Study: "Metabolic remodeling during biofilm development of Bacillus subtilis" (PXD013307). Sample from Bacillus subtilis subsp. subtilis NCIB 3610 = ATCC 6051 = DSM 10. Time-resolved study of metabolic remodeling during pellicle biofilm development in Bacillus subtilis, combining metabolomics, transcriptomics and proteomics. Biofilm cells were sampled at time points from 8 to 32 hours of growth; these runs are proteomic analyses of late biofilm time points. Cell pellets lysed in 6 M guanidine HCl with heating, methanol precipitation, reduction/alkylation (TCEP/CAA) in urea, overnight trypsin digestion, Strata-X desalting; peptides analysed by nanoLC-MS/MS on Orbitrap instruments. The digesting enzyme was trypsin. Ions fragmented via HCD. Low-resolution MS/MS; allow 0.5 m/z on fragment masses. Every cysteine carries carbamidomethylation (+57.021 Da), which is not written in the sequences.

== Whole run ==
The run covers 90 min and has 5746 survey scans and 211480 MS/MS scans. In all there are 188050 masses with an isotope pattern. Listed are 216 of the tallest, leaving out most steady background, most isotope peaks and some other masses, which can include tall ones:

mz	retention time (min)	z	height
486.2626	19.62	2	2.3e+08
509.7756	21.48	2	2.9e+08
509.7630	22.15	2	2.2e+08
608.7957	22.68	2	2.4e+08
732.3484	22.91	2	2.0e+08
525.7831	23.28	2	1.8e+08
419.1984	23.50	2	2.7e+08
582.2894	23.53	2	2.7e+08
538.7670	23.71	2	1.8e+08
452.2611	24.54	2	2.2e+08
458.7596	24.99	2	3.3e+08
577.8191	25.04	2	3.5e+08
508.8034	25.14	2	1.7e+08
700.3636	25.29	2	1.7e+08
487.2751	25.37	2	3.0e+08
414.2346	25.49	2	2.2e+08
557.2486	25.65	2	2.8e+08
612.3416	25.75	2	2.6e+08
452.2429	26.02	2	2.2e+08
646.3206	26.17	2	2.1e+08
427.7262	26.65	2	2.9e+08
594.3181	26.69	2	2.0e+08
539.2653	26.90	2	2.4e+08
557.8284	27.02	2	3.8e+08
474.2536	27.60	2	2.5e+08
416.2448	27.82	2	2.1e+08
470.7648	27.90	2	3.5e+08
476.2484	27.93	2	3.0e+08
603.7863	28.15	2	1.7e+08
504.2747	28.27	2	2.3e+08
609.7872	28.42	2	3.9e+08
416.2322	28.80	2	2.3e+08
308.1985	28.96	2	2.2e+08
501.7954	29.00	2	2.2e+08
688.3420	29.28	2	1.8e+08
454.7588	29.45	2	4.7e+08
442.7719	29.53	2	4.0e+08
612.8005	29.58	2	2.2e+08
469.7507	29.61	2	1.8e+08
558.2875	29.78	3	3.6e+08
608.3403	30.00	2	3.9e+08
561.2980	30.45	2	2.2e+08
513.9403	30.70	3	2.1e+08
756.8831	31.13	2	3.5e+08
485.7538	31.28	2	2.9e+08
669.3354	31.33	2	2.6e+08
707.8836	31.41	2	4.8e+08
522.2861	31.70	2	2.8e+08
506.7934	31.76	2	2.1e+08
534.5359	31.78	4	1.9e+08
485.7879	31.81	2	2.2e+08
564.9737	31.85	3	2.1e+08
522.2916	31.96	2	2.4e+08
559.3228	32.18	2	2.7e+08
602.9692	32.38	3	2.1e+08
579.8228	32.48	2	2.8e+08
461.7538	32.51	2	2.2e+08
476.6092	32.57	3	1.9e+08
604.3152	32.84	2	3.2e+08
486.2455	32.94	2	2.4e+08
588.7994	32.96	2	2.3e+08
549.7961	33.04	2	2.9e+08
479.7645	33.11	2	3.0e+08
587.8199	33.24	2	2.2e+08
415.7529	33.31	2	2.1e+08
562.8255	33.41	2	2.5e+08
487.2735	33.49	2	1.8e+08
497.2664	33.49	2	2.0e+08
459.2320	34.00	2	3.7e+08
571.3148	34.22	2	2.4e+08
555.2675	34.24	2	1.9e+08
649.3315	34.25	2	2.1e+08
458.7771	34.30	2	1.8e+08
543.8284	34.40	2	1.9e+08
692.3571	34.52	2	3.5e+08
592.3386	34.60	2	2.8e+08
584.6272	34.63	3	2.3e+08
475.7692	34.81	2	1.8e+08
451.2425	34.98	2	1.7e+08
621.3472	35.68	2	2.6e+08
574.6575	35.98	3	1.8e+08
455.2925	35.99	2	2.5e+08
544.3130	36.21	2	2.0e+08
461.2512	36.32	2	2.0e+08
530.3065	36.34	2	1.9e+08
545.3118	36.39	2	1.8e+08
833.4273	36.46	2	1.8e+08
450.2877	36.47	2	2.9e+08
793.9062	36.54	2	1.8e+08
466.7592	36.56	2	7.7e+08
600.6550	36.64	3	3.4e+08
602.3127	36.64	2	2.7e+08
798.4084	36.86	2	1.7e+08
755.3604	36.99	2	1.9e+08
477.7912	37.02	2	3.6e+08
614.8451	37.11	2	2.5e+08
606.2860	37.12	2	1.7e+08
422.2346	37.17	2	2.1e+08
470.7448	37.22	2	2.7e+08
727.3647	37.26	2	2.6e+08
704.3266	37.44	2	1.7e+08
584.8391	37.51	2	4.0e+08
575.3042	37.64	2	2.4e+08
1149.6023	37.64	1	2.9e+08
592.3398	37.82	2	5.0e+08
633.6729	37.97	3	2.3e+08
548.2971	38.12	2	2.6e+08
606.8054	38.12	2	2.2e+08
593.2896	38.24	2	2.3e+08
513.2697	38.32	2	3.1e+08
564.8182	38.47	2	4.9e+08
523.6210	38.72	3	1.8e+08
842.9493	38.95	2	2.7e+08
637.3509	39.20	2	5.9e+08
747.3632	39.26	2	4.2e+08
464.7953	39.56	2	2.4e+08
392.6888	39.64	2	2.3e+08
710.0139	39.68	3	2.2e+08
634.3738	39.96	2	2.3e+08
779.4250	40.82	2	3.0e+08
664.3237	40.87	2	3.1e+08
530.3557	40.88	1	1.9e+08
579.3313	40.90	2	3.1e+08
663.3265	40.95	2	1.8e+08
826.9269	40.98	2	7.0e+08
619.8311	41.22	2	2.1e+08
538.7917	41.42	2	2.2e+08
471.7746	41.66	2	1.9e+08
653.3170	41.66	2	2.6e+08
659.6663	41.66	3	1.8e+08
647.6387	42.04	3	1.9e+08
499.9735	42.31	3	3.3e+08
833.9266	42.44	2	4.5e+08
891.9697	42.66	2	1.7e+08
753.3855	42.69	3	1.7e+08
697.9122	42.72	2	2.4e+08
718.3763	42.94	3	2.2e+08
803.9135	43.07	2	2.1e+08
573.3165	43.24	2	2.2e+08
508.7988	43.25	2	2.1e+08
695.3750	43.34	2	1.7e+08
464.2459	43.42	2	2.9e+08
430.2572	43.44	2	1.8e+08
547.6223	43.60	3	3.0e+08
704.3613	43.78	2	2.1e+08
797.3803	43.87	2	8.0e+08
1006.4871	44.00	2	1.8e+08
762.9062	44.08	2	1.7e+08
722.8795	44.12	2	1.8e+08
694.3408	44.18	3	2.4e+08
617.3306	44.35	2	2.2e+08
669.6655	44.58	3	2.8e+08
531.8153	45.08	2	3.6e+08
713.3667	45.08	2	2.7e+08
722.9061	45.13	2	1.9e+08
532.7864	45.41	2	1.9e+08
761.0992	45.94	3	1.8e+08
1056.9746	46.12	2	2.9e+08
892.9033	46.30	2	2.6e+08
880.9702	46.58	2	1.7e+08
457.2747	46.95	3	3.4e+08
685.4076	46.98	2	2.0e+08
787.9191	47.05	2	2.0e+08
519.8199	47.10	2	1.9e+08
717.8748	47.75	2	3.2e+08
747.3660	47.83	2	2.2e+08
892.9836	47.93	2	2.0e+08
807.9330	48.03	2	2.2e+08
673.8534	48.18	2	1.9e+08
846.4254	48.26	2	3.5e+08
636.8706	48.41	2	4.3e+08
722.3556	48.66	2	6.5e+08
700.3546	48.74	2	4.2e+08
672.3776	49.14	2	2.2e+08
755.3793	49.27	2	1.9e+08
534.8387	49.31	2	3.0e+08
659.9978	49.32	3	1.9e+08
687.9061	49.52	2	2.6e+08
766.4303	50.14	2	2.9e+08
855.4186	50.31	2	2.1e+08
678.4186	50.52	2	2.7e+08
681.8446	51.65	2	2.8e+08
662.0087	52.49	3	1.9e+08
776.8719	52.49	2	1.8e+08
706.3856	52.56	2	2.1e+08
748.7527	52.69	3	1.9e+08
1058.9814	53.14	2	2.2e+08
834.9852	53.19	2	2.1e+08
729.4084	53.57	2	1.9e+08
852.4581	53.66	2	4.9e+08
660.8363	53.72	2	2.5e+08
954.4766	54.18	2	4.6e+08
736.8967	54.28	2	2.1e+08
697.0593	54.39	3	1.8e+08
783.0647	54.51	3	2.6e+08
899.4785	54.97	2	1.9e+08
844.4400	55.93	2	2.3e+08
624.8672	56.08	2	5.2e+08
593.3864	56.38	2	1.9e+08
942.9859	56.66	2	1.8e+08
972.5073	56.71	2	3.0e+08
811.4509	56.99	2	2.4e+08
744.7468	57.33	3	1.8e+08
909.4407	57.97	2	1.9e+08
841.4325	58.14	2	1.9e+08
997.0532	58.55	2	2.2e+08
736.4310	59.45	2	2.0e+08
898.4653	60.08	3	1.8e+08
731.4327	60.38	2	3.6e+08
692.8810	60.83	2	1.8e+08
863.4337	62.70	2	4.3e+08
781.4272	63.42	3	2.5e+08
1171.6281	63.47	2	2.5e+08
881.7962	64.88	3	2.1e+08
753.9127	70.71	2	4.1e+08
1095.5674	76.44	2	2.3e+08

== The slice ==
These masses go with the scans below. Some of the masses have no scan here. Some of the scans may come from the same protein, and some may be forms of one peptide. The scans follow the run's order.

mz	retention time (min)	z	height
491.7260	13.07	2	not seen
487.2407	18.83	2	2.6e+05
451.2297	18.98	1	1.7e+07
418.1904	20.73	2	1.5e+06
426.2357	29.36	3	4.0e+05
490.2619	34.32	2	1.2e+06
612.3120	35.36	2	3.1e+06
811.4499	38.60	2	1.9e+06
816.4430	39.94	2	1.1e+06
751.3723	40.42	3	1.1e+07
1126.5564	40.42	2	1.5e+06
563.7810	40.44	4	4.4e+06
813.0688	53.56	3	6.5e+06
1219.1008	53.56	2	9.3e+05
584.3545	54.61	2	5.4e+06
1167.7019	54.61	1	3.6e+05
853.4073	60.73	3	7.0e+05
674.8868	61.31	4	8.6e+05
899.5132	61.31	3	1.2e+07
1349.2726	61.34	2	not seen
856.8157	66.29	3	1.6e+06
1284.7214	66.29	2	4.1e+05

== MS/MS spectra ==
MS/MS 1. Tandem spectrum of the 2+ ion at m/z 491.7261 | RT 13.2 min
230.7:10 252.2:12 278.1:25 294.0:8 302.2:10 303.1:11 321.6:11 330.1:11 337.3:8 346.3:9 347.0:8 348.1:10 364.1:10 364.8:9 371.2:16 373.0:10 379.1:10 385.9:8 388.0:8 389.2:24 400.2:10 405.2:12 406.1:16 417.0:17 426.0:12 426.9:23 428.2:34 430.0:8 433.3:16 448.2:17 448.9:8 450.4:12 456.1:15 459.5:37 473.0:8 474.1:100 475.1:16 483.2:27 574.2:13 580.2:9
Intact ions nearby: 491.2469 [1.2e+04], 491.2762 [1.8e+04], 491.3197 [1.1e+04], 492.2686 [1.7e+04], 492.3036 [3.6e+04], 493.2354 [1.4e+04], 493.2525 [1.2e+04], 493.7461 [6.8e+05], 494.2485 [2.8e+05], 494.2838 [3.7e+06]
Best candidate: MDAM[+15.9949]TNKR (0.65) / M[+15.9949]DAMTNKR (0.25)
These differ only in where the modification sits.
Protein: Penicillin-binding protein 2D (pbpG, P70997)
Marked peaks under the best match:
230.7 10 ?
252.2 12 ?
278.1 25 ?
294.0 8 ?
302.2 10 ?
303.1 11 y_2+
321.6 11 ?
330.1 11 ?
337.3 8 ?
346.3 9 ?
347.0 8 ?
348.1 10 ?
364.1 10 ?
364.8 9 ?
371.2 16 ?
373.0 10 ?
379.1 10 ?
385.9 8 ?
388.0 8 ?
389.2 24 ?
400.2 10 ?
405.2 12 ?
406.1 16 ?
417.0 17 ?
426.0 12 ?
426.9 23 ?
428.2 34 ?
430.0 8 ?
433.3 16 ?
448.2 17 ?
448.9 8 ?
450.4 12 ?
456.1 15 ?
459.5 37 ?
473.0 8 ?
474.1 100 ?
475.1 16 ?
483.2 27 ?
574.2 13 ?
580.2 9 ?

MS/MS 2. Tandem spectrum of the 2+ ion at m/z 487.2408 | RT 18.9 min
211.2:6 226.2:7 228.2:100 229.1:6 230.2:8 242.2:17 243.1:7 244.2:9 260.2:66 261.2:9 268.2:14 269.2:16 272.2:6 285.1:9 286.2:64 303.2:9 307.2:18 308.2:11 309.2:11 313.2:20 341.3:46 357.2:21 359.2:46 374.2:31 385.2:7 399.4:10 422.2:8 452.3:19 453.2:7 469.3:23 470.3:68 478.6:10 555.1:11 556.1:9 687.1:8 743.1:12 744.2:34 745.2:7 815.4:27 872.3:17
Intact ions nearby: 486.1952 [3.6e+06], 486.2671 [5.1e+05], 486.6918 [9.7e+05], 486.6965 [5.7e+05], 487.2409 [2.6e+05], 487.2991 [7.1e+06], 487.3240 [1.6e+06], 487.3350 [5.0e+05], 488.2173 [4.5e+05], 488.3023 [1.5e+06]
Best candidate: none found

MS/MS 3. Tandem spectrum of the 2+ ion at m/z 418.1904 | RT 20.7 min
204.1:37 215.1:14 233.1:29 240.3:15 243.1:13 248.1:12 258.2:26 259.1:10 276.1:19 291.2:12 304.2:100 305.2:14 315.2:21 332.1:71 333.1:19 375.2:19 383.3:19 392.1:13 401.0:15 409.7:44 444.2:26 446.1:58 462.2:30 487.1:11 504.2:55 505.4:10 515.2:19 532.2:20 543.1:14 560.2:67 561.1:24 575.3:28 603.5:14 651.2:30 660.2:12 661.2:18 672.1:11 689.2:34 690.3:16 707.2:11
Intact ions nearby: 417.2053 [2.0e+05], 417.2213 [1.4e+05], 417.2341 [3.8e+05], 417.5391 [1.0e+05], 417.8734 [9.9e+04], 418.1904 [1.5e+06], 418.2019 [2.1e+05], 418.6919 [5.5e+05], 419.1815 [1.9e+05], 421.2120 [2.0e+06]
Best candidate: M[+15.9949]GANNQGK (0.80) / something unlisted (0.20)
Protein: SPbeta prophage-derived uncharacterized protein YotM (yotM, O34820), if the peptide is right
Marked peaks:
204.1 37 y_2+
215.1 14 ?
233.1 29 ?
240.3 15 ?
243.1 13 ?
248.1 12 a_3+
258.2 26 b_3-H2O+
259.1 10 ?
276.1 19 b_3+
291.2 12 ?
304.2 100 ?
305.2 14 ?
315.2 21 ?
332.1 71 y_3+
333.1 19 ?
375.2 19 ?
383.3 19 ?
392.1 13 ?
401.0 15 ?
409.7 44 ?
444.2 26 ?
446.1 58 y_4+
462.2 30 ?
487.1 11 b_5-NH3+
504.2 55 b_5+
505.4 10 ?
515.2 19 ?
532.2 20 ?
543.1 14 ?
560.2 67 y_5+
561.1 24 y_5+ iso1
575.3 28 ?
603.5 14 ?
651.2 30 ?
660.2 12 ?
661.2 18 ?
672.1 11 ?
689.2 34 b_7+
690.3 16 b_7+ iso1
707.2 11 ?

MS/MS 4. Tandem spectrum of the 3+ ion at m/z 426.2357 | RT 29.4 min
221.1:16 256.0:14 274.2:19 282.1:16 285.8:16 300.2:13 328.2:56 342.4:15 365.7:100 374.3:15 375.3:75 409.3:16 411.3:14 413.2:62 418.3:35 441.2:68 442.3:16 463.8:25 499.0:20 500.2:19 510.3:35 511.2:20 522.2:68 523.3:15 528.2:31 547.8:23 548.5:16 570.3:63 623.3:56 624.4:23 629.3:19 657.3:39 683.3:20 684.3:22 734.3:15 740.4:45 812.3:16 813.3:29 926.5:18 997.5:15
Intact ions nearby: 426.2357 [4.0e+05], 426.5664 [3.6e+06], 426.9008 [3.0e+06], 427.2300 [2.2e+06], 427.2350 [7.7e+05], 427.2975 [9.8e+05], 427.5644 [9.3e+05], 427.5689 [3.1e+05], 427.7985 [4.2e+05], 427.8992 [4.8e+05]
Best candidate: not identified

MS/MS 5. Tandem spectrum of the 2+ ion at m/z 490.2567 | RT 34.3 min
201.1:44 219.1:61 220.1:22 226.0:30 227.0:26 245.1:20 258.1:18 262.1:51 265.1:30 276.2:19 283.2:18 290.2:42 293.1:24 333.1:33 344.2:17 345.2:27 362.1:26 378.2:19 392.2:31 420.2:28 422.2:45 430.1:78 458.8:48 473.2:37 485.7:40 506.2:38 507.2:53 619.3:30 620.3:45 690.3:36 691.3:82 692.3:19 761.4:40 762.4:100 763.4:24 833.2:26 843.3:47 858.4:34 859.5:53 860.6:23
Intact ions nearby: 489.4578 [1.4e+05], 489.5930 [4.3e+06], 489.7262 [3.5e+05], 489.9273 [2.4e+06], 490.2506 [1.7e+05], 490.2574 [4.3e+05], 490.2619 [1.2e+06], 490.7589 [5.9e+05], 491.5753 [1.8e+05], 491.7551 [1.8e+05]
Best candidate: M[+15.9949]AAAISLMR (0.98)
Protein: Uncharacterized protein SkfG (skfG, O31429)
Marked peaks:
201.1 44 ?
219.1 61 b_2+
220.1 22 ?
226.0 30 ?
227.0 26 ?
245.1 20 ?
258.1 18 ?
262.1 51 a_3+
265.1 30 ?
276.2 19 ?
283.2 18 ?
290.2 42 b_3+
293.1 24 ?
333.1 33 ?
344.2 17 ?
345.2 27 ?
362.1 26 ?
378.2 19 ?
392.2 31 ?
420.2 28 ?
422.2 45 ?
430.1 78 ?
458.8 48 ?
473.2 37 ?
485.7 40 ?
506.2 38 y_4+
507.2 53 ?
619.3 30 y_5+
620.3 45 ?
690.3 36 y_6+
691.3 82 ?
692.3 19 ?
761.4 40 y_7+
762.4 100 ?
763.4 24 ?
833.2 26 ?
843.3 47 ?
858.4 34 ?
859.5 53 ?
860.6 23 ?

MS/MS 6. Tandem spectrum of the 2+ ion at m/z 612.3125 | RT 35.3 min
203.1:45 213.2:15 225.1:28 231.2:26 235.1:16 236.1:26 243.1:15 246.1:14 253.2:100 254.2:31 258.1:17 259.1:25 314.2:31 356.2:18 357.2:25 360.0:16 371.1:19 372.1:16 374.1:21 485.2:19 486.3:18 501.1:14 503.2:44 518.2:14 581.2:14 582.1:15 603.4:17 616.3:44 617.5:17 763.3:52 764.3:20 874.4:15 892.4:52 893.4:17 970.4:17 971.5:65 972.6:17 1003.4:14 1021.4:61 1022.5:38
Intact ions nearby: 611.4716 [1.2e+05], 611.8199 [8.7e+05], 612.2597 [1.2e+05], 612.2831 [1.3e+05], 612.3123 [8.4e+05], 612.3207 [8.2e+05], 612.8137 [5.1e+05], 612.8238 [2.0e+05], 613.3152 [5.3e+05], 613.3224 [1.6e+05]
Best candidate: TTEEFLEQVK (0.99)
Protein: Uncharacterized isochorismatase family protein YwoC (ywoC, P94573)
Marked peaks:
203.1 45 b_2+
213.2 15 ?
225.1 28 ?
231.2 26 ?
235.1 16 ?
236.1 26 ?
243.1 15 ?
246.1 14 y_2+
253.2 100 ?
254.2 31 ?
258.1 17 ?
259.1 25 ?
314.2 31 ?
356.2 18 y_3-H2O+
357.2 25 y_3-NH3+
360.0 16 ?
371.1 19 ?
372.1 16 ?
374.1 21 y_3+
485.2 19 y_4-H2O+
486.3 18 ?
501.1 14 ?
503.2 44 y_4+
518.2 14 ?
581.2 14 ?
582.1 15 ?
603.4 17 precursor-H2O++
616.3 44 y_5+
617.5 17 y_5+ iso1
763.3 52 y_6+
764.3 20 y_6+ iso1
874.4 15 y_7-H2O+
892.4 52 y_7+
893.4 17 y_7+ iso1
970.4 17 ?
971.5 65 ?
972.6 17 ?
1003.4 14 y_8-H2O+
1021.4 61 y_8+
1022.5 38 y_8+ iso1

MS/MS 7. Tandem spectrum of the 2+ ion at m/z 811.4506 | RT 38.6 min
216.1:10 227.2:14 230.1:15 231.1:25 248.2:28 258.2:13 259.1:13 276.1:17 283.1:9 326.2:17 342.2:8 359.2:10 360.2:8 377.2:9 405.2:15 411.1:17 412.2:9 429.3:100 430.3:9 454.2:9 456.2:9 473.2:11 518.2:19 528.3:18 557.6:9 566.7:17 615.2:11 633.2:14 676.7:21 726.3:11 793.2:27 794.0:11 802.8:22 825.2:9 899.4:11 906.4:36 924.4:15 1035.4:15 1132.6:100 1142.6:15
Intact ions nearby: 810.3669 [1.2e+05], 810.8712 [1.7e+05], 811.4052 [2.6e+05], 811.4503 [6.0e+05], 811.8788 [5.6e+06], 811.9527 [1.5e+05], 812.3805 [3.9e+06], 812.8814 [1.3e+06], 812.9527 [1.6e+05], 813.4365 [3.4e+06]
Best candidate: GIVPIDQSGQVVPNAK (0.90)
Protein: Uncharacterized isochorismatase family protein YwoC (ywoC, P94573)
Marked peaks:
216.1 10 ?
227.2 14 ?
230.1 15 ?
231.1 25 ?
248.2 28 ?
258.2 13 ?
259.1 13 ?
276.1 17 ?
283.1 9 ?
326.2 17 ?
342.2 8 ?
359.2 10 ?
360.2 8 ?
377.2 9 ?
405.2 15 ?
411.1 17 y_4-H2O+
412.2 9 ?
429.3 100 y_4+
430.3 9 y_4+ iso1
454.2 9 ?
456.2 9 ?
473.2 11 ?
518.2 19 ?
528.3 18 y_5+
557.6 9 ?
566.7 17 ?
615.2 11 ?
633.2 14 ?
676.7 21 ?
726.3 11 y_14++
793.2 27 ?
794.0 11 ?
802.8 22 precursor-H2O++
825.2 9 ?
899.4 11 y_9+
906.4 36 ?
924.4 15 ?
1035.4 15 ?
1132.6 100 ?
1142.6 15 y_11+

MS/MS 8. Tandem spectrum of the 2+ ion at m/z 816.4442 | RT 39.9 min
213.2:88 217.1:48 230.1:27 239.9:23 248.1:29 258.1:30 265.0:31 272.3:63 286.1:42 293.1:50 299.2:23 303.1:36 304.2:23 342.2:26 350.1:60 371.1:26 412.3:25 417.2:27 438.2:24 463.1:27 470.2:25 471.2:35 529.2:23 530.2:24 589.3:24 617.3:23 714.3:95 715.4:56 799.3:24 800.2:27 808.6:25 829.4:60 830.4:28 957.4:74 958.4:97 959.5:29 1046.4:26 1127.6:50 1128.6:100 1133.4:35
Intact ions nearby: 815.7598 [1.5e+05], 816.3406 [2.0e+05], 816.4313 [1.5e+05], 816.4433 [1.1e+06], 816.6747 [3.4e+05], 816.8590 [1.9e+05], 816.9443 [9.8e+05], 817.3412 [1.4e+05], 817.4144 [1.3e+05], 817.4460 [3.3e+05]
Best candidate: IVYEGIQDGQILQR (0.99)
Protein: Uncharacterized lipoprotein YqeF (yqeF, P54451)
Marked peaks:
213.2 88 b_2+
217.1 48 ?
230.1 27 ?
239.9 23 ?
248.1 29 ?
258.1 30 ?
265.0 31 ?
272.3 63 ?
286.1 42 y_2-NH3+
293.1 50 ?
299.2 23 ?
303.1 36 y_2+
304.2 23 ?
342.2 26 ?
350.1 60 ?
371.1 26 ?
412.3 25 ?
417.2 27 ?
438.2 24 ?
463.1 27 ?
470.2 25 y_8-H2O++
471.2 35 ?
529.2 23 y_4+
530.2 24 ?
589.3 24 ?
617.3 23 ?
714.3 95 y_6+
715.4 56 y_6+ iso1
799.3 24 ?
800.2 27 ?
808.6 25 ?
829.4 60 y_7+
830.4 28 y_7+ iso1
957.4 74 y_8+
958.4 97 b_9-NH3+
959.5 29 b_9-NH3+ iso1
1046.4 26 ?
1127.6 50 y_10+
1128.6 100 ?
1133.4 35 ?

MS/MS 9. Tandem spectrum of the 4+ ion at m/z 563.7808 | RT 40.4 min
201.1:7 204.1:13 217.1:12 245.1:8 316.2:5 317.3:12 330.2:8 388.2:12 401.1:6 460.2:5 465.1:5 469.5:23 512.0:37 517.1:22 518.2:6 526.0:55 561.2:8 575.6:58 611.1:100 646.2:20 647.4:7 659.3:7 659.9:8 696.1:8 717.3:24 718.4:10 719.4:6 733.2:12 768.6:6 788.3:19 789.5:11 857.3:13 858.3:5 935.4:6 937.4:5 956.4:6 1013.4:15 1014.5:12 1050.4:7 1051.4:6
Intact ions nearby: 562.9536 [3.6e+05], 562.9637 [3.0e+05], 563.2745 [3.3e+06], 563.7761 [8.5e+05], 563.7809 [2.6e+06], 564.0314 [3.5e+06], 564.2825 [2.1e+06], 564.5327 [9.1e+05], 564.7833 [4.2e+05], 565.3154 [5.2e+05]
Best candidate: YEHEHPSGIVAPFAAEEALGK (0.99)
Protein: Uncharacterized protein SkfG (skfG, O31429)
Marked peaks:
201.1 7 ?
204.1 13 y_2+
217.1 12 ?
245.1 8 ?
316.2 5 ?
317.3 12 y_3+
330.2 8 ?
388.2 12 y_4+
401.1 6 ?
460.2 5 ?
465.1 5 ?
469.5 23 b_8++
512.0 37 ?
517.1 22 y_5+ or y_10++
518.2 6 ?
526.0 55 b_9++
561.2 8 ?
575.6 58 b_10++
611.1 100 b_11++
646.2 20 y_6+
647.4 7 y_6+ iso1
659.3 7 b_12++
659.9 8 ?
696.1 8 b_5+
717.3 24 y_7+
718.4 10 y_7+ iso1
719.4 6 ?
733.2 12 b_13++
768.6 6 b_14++
788.3 19 y_8+
789.5 11 y_8+ iso1
857.3 13 ?
858.3 5 ?
935.4 6 y_9+
937.4 5 b_8+
956.4 6 ?
1013.4 15 ?
1014.5 12 ?
1050.4 7 b_9+
1051.4 6 ?

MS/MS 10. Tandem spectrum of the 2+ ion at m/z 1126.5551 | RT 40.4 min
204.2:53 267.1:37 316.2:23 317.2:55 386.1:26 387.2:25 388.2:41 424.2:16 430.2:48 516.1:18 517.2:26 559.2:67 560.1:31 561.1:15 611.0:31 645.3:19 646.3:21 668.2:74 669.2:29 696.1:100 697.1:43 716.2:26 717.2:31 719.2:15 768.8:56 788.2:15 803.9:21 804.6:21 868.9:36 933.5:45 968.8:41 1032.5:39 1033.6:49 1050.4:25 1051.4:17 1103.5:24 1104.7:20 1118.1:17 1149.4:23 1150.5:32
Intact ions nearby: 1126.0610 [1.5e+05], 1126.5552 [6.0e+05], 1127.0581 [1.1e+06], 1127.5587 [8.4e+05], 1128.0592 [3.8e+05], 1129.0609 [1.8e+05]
Same neutral mass as scan 9, at another charge and at about the same time. Recurring here: that scan's b_9+, b_11++, y_2+, y_3+, y_4+, y_6+, y_7+ and y_8+.
Best candidate: YEHEHPSGIVAPFAAEEALGK (0.99)
Protein: Uncharacterized protein SkfG (skfG, O31429)
Marked peaks:
204.2 53 y_2+
267.1 37 ?
316.2 23 ?
317.2 55 y_3+
386.1 26 ?
387.2 25 ?
388.2 41 y_4+
424.2 16 ?
430.2 48 b_3+
516.1 18 ?
517.2 26 y_5+
559.2 67 b_4+
560.1 31 b_4+ iso1
561.1 15 ?
611.0 31 b_11++
645.3 19 ?
646.3 21 y_6+
668.2 74 ?
669.2 29 ?
696.1 100 b_5+
697.1 43 b_5+ iso1
716.2 26 ?
717.2 31 y_7+
719.2 15 ?
768.8 56 ?
788.2 15 y_8+
803.9 21 b_15++
804.6 21 ?
868.9 36 ?
933.5 45 ?
968.8 41 ?
1032.5 39 y_10+
1033.6 49 ?
1050.4 25 b_9+
1051.4 17 b_9+ iso1
1103.5 24 y_11+
1104.7 20 y_11+ iso1
1118.1 17 ?
1149.4 23 b_10+
1150.5 32 ?

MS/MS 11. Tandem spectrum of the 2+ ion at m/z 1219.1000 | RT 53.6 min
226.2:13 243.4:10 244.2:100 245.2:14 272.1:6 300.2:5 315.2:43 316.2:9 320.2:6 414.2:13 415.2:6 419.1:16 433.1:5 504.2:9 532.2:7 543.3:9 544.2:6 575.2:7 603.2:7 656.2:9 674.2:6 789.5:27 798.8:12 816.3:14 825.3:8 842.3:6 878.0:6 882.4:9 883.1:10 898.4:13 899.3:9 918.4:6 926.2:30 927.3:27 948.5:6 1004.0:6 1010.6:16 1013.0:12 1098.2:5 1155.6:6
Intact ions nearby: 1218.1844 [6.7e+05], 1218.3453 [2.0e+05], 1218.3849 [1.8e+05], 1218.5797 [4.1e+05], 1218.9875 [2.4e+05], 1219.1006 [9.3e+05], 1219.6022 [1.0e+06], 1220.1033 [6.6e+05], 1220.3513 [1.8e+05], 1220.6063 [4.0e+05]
Best candidate: VGFDIAADHPMGPEASWLEVAPK (0.99)
Protein: Uncharacterized protein YetH (yetH, O31535)
Marked peaks:
226.2 13 y_2-H2O+
243.4 10 ?
244.2 100 y_2+
245.2 14 ?
272.1 6 ?
300.2 5 ?
315.2 43 y_3+
316.2 9 ?
320.2 6 ?
414.2 13 y_4+
415.2 6 ?
419.1 16 b_4+
433.1 5 ?
504.2 9 a_5+
532.2 7 b_5+
543.3 9 y_5+
544.2 6 ?
575.2 7 a_6+
603.2 7 b_6+
656.2 9 y_6+ or b_7-H2O+
674.2 6 b_7+
789.5 27 b_8+ or b_16-H2O++
798.8 12 ?
816.3 14 ?
825.3 8 ?
842.3 6 y_7+
878.0 6 ?
882.4 9 y_16++ or b_17-H2O++
883.1 10 ?
898.4 13 a_9+
899.3 9 ?
918.4 6 ?
926.2 30 b_9+
927.3 27 ?
948.5 6 ?
1004.0 6 ?
1010.6 16 ?
1013.0 12 ?
1098.2 5 ?
1155.6 6 ?

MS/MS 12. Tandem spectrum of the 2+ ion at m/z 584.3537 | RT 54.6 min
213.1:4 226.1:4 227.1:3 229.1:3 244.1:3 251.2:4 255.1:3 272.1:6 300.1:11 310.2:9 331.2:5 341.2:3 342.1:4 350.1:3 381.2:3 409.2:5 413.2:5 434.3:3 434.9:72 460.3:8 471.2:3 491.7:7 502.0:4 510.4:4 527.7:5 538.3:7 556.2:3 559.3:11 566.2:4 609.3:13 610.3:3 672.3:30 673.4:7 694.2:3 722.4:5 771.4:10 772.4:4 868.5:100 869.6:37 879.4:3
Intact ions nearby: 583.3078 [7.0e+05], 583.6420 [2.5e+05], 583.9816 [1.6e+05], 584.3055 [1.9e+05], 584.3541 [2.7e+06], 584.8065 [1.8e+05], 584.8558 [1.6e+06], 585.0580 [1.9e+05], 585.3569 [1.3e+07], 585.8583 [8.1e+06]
Best candidate: DAIPVLVEALK (0.99)
Protein: Uncharacterized protein SkfG (skfG, O31429)
Marked peaks:
213.1 4 ?
226.1 4 ?
227.1 3 ?
229.1 3 ?
244.1 3 ?
251.2 4 ?
255.1 3 ?
272.1 6 a_3+
300.1 11 b_3+
310.2 9 ?
331.2 5 y_3+
341.2 3 ?
342.1 4 ?
350.1 3 ?
381.2 3 ?
409.2 5 ?
413.2 5 ?
434.3 3 ?
434.9 72 y_8++
460.3 8 y_4+
471.2 3 ?
491.7 7 ?
502.0 4 ?
510.4 4 ?
527.7 5 ?
538.3 7 ?
556.2 3 ?
559.3 11 y_5+
566.2 4 ?
609.3 13 b_6+
610.3 3 b_6+ iso1
672.3 30 y_6+
673.4 7 y_6+ iso1
694.2 3 ?
722.4 5 ?
771.4 10 y_7+
772.4 4 y_7+ iso1
868.5 100 y_8+
869.6 37 y_8+ iso1
879.4 3 ?

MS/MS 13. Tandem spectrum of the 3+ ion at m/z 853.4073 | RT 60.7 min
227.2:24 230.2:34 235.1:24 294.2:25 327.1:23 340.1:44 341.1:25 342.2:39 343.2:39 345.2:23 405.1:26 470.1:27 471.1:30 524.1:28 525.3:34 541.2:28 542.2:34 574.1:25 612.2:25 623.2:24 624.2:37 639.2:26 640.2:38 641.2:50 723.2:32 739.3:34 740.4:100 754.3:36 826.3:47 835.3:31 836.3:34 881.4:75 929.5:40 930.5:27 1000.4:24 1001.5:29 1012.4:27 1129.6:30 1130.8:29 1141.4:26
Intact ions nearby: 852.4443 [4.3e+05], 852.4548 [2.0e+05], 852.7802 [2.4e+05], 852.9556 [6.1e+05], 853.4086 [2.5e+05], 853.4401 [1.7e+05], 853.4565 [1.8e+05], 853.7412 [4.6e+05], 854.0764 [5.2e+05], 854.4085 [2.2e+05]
Best candidate: TNGVEFLGEPNQMEWGTFVQFK (0.60) / something unlisted (0.40)
Protein: Uncharacterized protein YetH (yetH, O31535), if the peptide is right
Marked peaks:
227.2 24 ?
230.2 34 ?
235.1 24 ?
294.2 25 y_2+
327.1 23 ?
340.1 44 ?
341.1 25 ?
342.2 39 ?
343.2 39 ?
345.2 23 ?
405.1 26 ?
470.1 27 ?
471.1 30 ?
524.1 28 ?
525.3 34 ?
541.2 28 ?
542.2 34 ?
574.1 25 ?
612.2 25 ?
623.2 24 ?
624.2 37 ?
639.2 26 ?
640.2 38 ?
641.2 50 ?
723.2 32 ?
739.3 34 ?
740.4 100 ?
754.3 36 ?
826.3 47 y_7+
835.3 31 ?
836.3 34 ?
881.4 75 ?
929.5 40 b_9-H2O+
930.5 27 ?
1000.4 24 ?
1001.5 29 ?
1012.4 27 y_8+
1129.6 30 ?
1130.8 29 ?
1141.4 26 y_9+

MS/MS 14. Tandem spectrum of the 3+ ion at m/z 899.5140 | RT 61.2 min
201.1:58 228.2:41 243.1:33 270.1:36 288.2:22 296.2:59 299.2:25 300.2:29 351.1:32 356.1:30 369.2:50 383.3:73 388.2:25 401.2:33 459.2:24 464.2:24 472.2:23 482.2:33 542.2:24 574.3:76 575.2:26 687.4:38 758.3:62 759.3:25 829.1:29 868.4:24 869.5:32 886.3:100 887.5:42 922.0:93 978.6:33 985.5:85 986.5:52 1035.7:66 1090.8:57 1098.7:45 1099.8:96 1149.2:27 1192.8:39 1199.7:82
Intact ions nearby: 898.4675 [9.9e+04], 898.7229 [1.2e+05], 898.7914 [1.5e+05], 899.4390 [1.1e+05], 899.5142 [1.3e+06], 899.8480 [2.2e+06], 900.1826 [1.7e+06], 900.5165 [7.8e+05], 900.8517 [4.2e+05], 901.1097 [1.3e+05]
Best candidate: LSLSVQNLANTNEITIVQAIGELKK (0.99)
Protein: Uncharacterized protein SkfG (skfG, O31429)
Marked peaks:
201.1 58 b_2+
228.2 41 ?
243.1 33 ?
270.1 36 ?
288.2 22 y_5++
296.2 59 b_3-H2O+
299.2 25 ?
300.2 29 ?
351.1 32 ?
356.1 30 ?
369.2 50 ?
383.3 73 ?
388.2 25 y_3+
401.2 33 b_4+
459.2 24 ?
464.2 24 b_9++
472.2 23 a_5+
482.2 33 b_5-H2O+
542.2 24 ?
574.3 76 y_5+
575.2 26 y_5+ iso1
687.4 38 y_6+
758.3 62 y_7+
759.3 25 y_7+ iso1
829.1 29 y_15++
868.4 24 ?
869.5 32 ?
886.3 100 y_16++ or y_8+
887.5 42 ?
922.0 93 y_17++
978.6 33 ?
985.5 85 y_9+
986.5 52 y_9+ iso1
1035.7 66 ?
1090.8 57 b_21++
1098.7 45 y_10+
1099.8 96 ?
1149.2 27 ?
1192.8 39 ?
1199.7 82 y_11+

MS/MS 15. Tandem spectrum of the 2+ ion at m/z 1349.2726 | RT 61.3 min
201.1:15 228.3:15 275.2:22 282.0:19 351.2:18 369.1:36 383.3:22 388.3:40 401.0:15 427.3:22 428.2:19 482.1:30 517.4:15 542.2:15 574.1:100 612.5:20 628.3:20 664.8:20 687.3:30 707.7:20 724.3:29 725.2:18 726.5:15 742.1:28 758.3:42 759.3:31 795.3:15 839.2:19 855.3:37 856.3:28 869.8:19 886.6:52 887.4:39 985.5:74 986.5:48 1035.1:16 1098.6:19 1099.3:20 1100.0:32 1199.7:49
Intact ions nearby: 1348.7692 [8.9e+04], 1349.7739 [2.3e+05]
Best candidate: LSLSVQNLANTNEITIVQAIGELKK with an M+1 precursor (0.98)
Protein: Uncharacterized protein SkfG (skfG, O31429)
Marked peaks:
201.1 15 b_2+
228.3 15 ?
275.2 22 y_2+
282.0 19 ?
351.2 18 ?
369.1 36 ?
383.3 22 b_4-H2O+
388.3 40 y_3+
401.0 15 b_4+
427.3 22 ?
428.2 19 ?
482.1 30 b_5-H2O+
517.4 15 y_4+
542.2 15 ?
574.1 100 y_5+
612.5 20 ?
628.3 20 b_6+
664.8 20 ?
687.3 30 y_6+
707.7 20 ?
724.3 29 b_7-H2O+
725.2 18 ?
726.5 15 ?
742.1 28 b_7+
758.3 42 y_7+
759.3 31 ?
795.3 15 ?
839.2 19 ?
855.3 37 b_8+
856.3 28 ?
869.8 19 ?
886.6 52 y_8+
887.4 39 ?
985.5 74 y_9+
986.5 48 y_9+ iso1
1035.1 16 y_19++
1098.6 19 y_10+
1099.3 20 y_20++
1100.0 32 ?
1199.7 49 y_11+

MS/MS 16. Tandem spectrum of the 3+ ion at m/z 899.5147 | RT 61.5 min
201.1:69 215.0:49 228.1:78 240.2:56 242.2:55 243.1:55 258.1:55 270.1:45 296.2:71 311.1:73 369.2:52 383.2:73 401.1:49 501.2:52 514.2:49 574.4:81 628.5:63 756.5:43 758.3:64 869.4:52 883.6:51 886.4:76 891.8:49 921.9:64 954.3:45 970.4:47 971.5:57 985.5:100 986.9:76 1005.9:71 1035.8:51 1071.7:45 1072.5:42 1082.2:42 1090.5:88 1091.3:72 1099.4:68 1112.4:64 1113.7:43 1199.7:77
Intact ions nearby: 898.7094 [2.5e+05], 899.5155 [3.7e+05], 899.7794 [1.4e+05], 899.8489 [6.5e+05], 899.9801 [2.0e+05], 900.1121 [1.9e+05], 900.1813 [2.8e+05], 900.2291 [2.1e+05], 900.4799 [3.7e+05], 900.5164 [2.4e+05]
Same precursor as scan 14 and at about the same time. The peaks in common include that scan's b_2+, b_4+, b_21++, y_5+, y_7+, y_9+, y_11+ and y_17++.
Best candidate: LSLSVQNLANTNEITIVQAIGELKK (0.90)
Protein: Uncharacterized protein SkfG (skfG, O31429)
Marked peaks:
201.1 69 b_2+
215.0 49 ?
228.1 78 ?
240.2 56 ?
242.2 55 ?
243.1 55 ?
258.1 55 ?
270.1 45 ?
296.2 71 ?
311.1 73 ?
369.2 52 ?
383.2 73 ?
401.1 49 b_4+
501.2 52 ?
514.2 49 ?
574.4 81 y_5+
628.5 63 b_12++
756.5 43 ?
758.3 64 y_7+
869.4 52 ?
883.6 51 ?
886.4 76 y_8+ or y_16++
891.8 49 ?
921.9 64 y_17++
954.3 45 ?
970.4 47 b_18++
971.5 57 ?
985.5 100 y_9+
986.9 76 ?
1005.9 71 b_19++
1035.8 51 ?
1071.7 45 ?
1072.5 42 ?
1082.2 42 ?
1090.5 88 b_21++
1091.3 72 ?
1099.4 68 y_20++
1112.4 64 ?
1113.7 43 ?
1199.7 77 y_11+

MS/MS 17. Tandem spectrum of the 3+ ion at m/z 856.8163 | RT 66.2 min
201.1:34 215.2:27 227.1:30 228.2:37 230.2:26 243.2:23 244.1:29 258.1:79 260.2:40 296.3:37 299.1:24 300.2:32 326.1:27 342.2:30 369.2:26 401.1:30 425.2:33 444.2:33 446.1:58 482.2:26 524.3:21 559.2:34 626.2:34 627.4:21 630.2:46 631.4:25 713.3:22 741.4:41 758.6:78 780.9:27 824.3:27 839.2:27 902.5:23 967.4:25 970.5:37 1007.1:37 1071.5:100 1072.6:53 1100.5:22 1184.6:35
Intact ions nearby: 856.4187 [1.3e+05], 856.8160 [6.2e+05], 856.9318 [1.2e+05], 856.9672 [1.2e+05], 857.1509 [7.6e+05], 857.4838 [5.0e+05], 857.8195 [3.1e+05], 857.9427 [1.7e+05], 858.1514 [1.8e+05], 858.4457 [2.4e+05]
Compared with scan 14, this peptide measures about 128.09 Da lighter. Recurring here: scan 14's b_2+ and b_4+. Moved by the same mass: that scan's y_3+ to 260.2 (y_2+ here), y_5+ to 446.1 (y_4+ here), y_6+ to 559.2 (y_5+ here), y_7+ to 630.2 (y_6+ here), y_10+ to 970.5 (y_9+ here).
Best candidate: LSLSVQNLANTNEITIVQAIGELK (0.90)
Protein: Uncharacterized protein SkfG (skfG, O31429)
Marked peaks:
201.1 34 b_2+
215.2 27 ?
227.1 30 ?
228.2 37 ?
230.2 26 ?
243.2 23 y_2-NH3+
244.1 29 ?
258.1 79 ?
260.2 40 y_2+
296.3 37 ?
299.1 24 ?
300.2 32 ?
326.1 27 ?
342.2 30 ?
369.2 26 ?
401.1 30 b_4+
425.2 33 ?
444.2 33 ?
446.1 58 y_4+
482.2 26 b_5-H2O+
524.3 21 ?
559.2 34 y_5+
626.2 34 ?
627.4 21 ?
630.2 46 y_6+
631.4 25 y_6+ iso1
713.3 22 ?
741.4 41 ?
758.6 78 y_7+
780.9 27 ?
824.3 27 ?
839.2 27 ?
902.5 23 ?
967.4 25 ?
970.5 37 y_9+
1007.1 37 ?
1071.5 100 y_10+
1072.6 53 y_10+ iso1
1100.5 22 ?
1184.6 35 y_11+

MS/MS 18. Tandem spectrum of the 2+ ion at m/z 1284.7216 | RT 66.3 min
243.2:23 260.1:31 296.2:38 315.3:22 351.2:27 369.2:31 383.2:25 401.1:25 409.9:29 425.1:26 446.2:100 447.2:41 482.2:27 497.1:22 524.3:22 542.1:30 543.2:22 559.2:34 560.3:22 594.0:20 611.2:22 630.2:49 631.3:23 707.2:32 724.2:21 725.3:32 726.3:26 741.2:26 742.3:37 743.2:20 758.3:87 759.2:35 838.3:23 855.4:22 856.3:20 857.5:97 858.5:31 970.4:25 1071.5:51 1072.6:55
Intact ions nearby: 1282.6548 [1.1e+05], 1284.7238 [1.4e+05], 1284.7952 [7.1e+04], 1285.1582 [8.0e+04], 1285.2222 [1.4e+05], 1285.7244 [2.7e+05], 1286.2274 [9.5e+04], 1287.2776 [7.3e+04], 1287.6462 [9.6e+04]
Same neutral mass as scan 17, in a different charge state and at about the same time. The peaks in common include that scan's b_4+, y_2+, y_4+, y_5+, y_6+, y_7+, y_9+ and y_10+.
Best candidate: LSLSVQNLANTNEITIVQAIGELK (0.90)
Protein: Uncharacterized protein SkfG (skfG, O31429)
Marked peaks:
243.2 23 ?
260.1 31 y_2+
296.2 38 b_3-H2O+
315.3 22 ?
351.2 27 ?
369.2 31 ?
383.2 25 b_4-H2O+
401.1 25 b_4+
409.9 29 ?
425.1 26 ?
446.2 100 y_4+
447.2 41 y_4+ iso1
482.2 27 b_5-H2O+
497.1 22 ?
524.3 22 ?
542.1 30 ?
543.2 22 ?
559.2 34 y_5+
560.3 22 ?
594.0 20 ?
611.2 22 b_6-NH3+
630.2 49 y_6+
631.3 23 y_6+ iso1
707.2 32 ?
724.2 21 b_7-H2O+
725.3 32 b_7-NH3+
726.3 26 ?
741.2 26 y_7-NH3+
742.3 37 b_7+
743.2 20 b_7+ iso1
758.3 87 y_7+
759.2 35 y_7+ iso1
838.3 23 b_8-NH3+
855.4 22 b_8+
856.3 20 ?
857.5 97 y_8+ or y_16++
858.5 31 ?
970.4 25 y_9+
1071.5 51 y_10+
1072.6 55 ?

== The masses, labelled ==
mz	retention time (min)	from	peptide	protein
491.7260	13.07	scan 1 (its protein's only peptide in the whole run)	MDAM[+15.9949]TNKR (site uncertain)	pbpG (rests on one peptide)
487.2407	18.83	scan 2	not assigned	-
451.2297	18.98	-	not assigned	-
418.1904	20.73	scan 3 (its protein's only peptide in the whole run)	M[+15.9949]GANNQGK (uncertain)	yotM, if the peptide is right (rests on one peptide)
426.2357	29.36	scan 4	not assigned	-
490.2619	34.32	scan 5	M[+15.9949]AAAISLMR	skfG
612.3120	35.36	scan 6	TTEEFLEQVK	ywoC
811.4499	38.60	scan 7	GIVPIDQSGQVVPNAK	ywoC
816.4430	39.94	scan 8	IVYEGIQDGQILQR	yqeF
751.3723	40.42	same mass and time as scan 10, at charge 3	YEHEHPSGIVAPFAAEEALGK	skfG
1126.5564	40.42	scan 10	YEHEHPSGIVAPFAAEEALGK	skfG
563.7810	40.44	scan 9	YEHEHPSGIVAPFAAEEALGK	skfG
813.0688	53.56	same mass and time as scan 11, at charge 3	VGFDIAADHPMGPEASWLEVAPK	yetH
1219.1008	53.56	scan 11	VGFDIAADHPMGPEASWLEVAPK	yetH
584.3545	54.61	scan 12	DAIPVLVEALK	skfG
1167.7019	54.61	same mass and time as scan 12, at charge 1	DAIPVLVEALK	skfG
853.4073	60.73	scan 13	TNGVEFLGEPNQMEWGTFVQFK (uncertain)	yetH, if the peptide is right
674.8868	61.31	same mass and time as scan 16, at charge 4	LSLSVQNLANTNEITIVQAIGELKK	skfG
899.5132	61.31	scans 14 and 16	LSLSVQNLANTNEITIVQAIGELKK	skfG
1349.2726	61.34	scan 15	LSLSVQNLANTNEITIVQAIGELKK with an M+1 precursor	skfG
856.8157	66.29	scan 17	LSLSVQNLANTNEITIVQAIGELK	skfG
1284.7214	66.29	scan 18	LSLSVQNLANTNEITIVQAIGELK	skfG

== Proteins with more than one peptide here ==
- Scans 5, 9, 10, 12, 14, 15, 16, 17 and 18: 5 peptides of Uncharacterized protein SkfG (skfG, O31429). These scans cover residues 8-32, 36-46, 86-94 and 140-160 of its 171 residues.
- Scans 6 and 7: 2 peptides of Uncharacterized isochorismatase family protein YwoC (ywoC, P94573). These scans cover residues 22-37 and 180-189 of its 189 residues.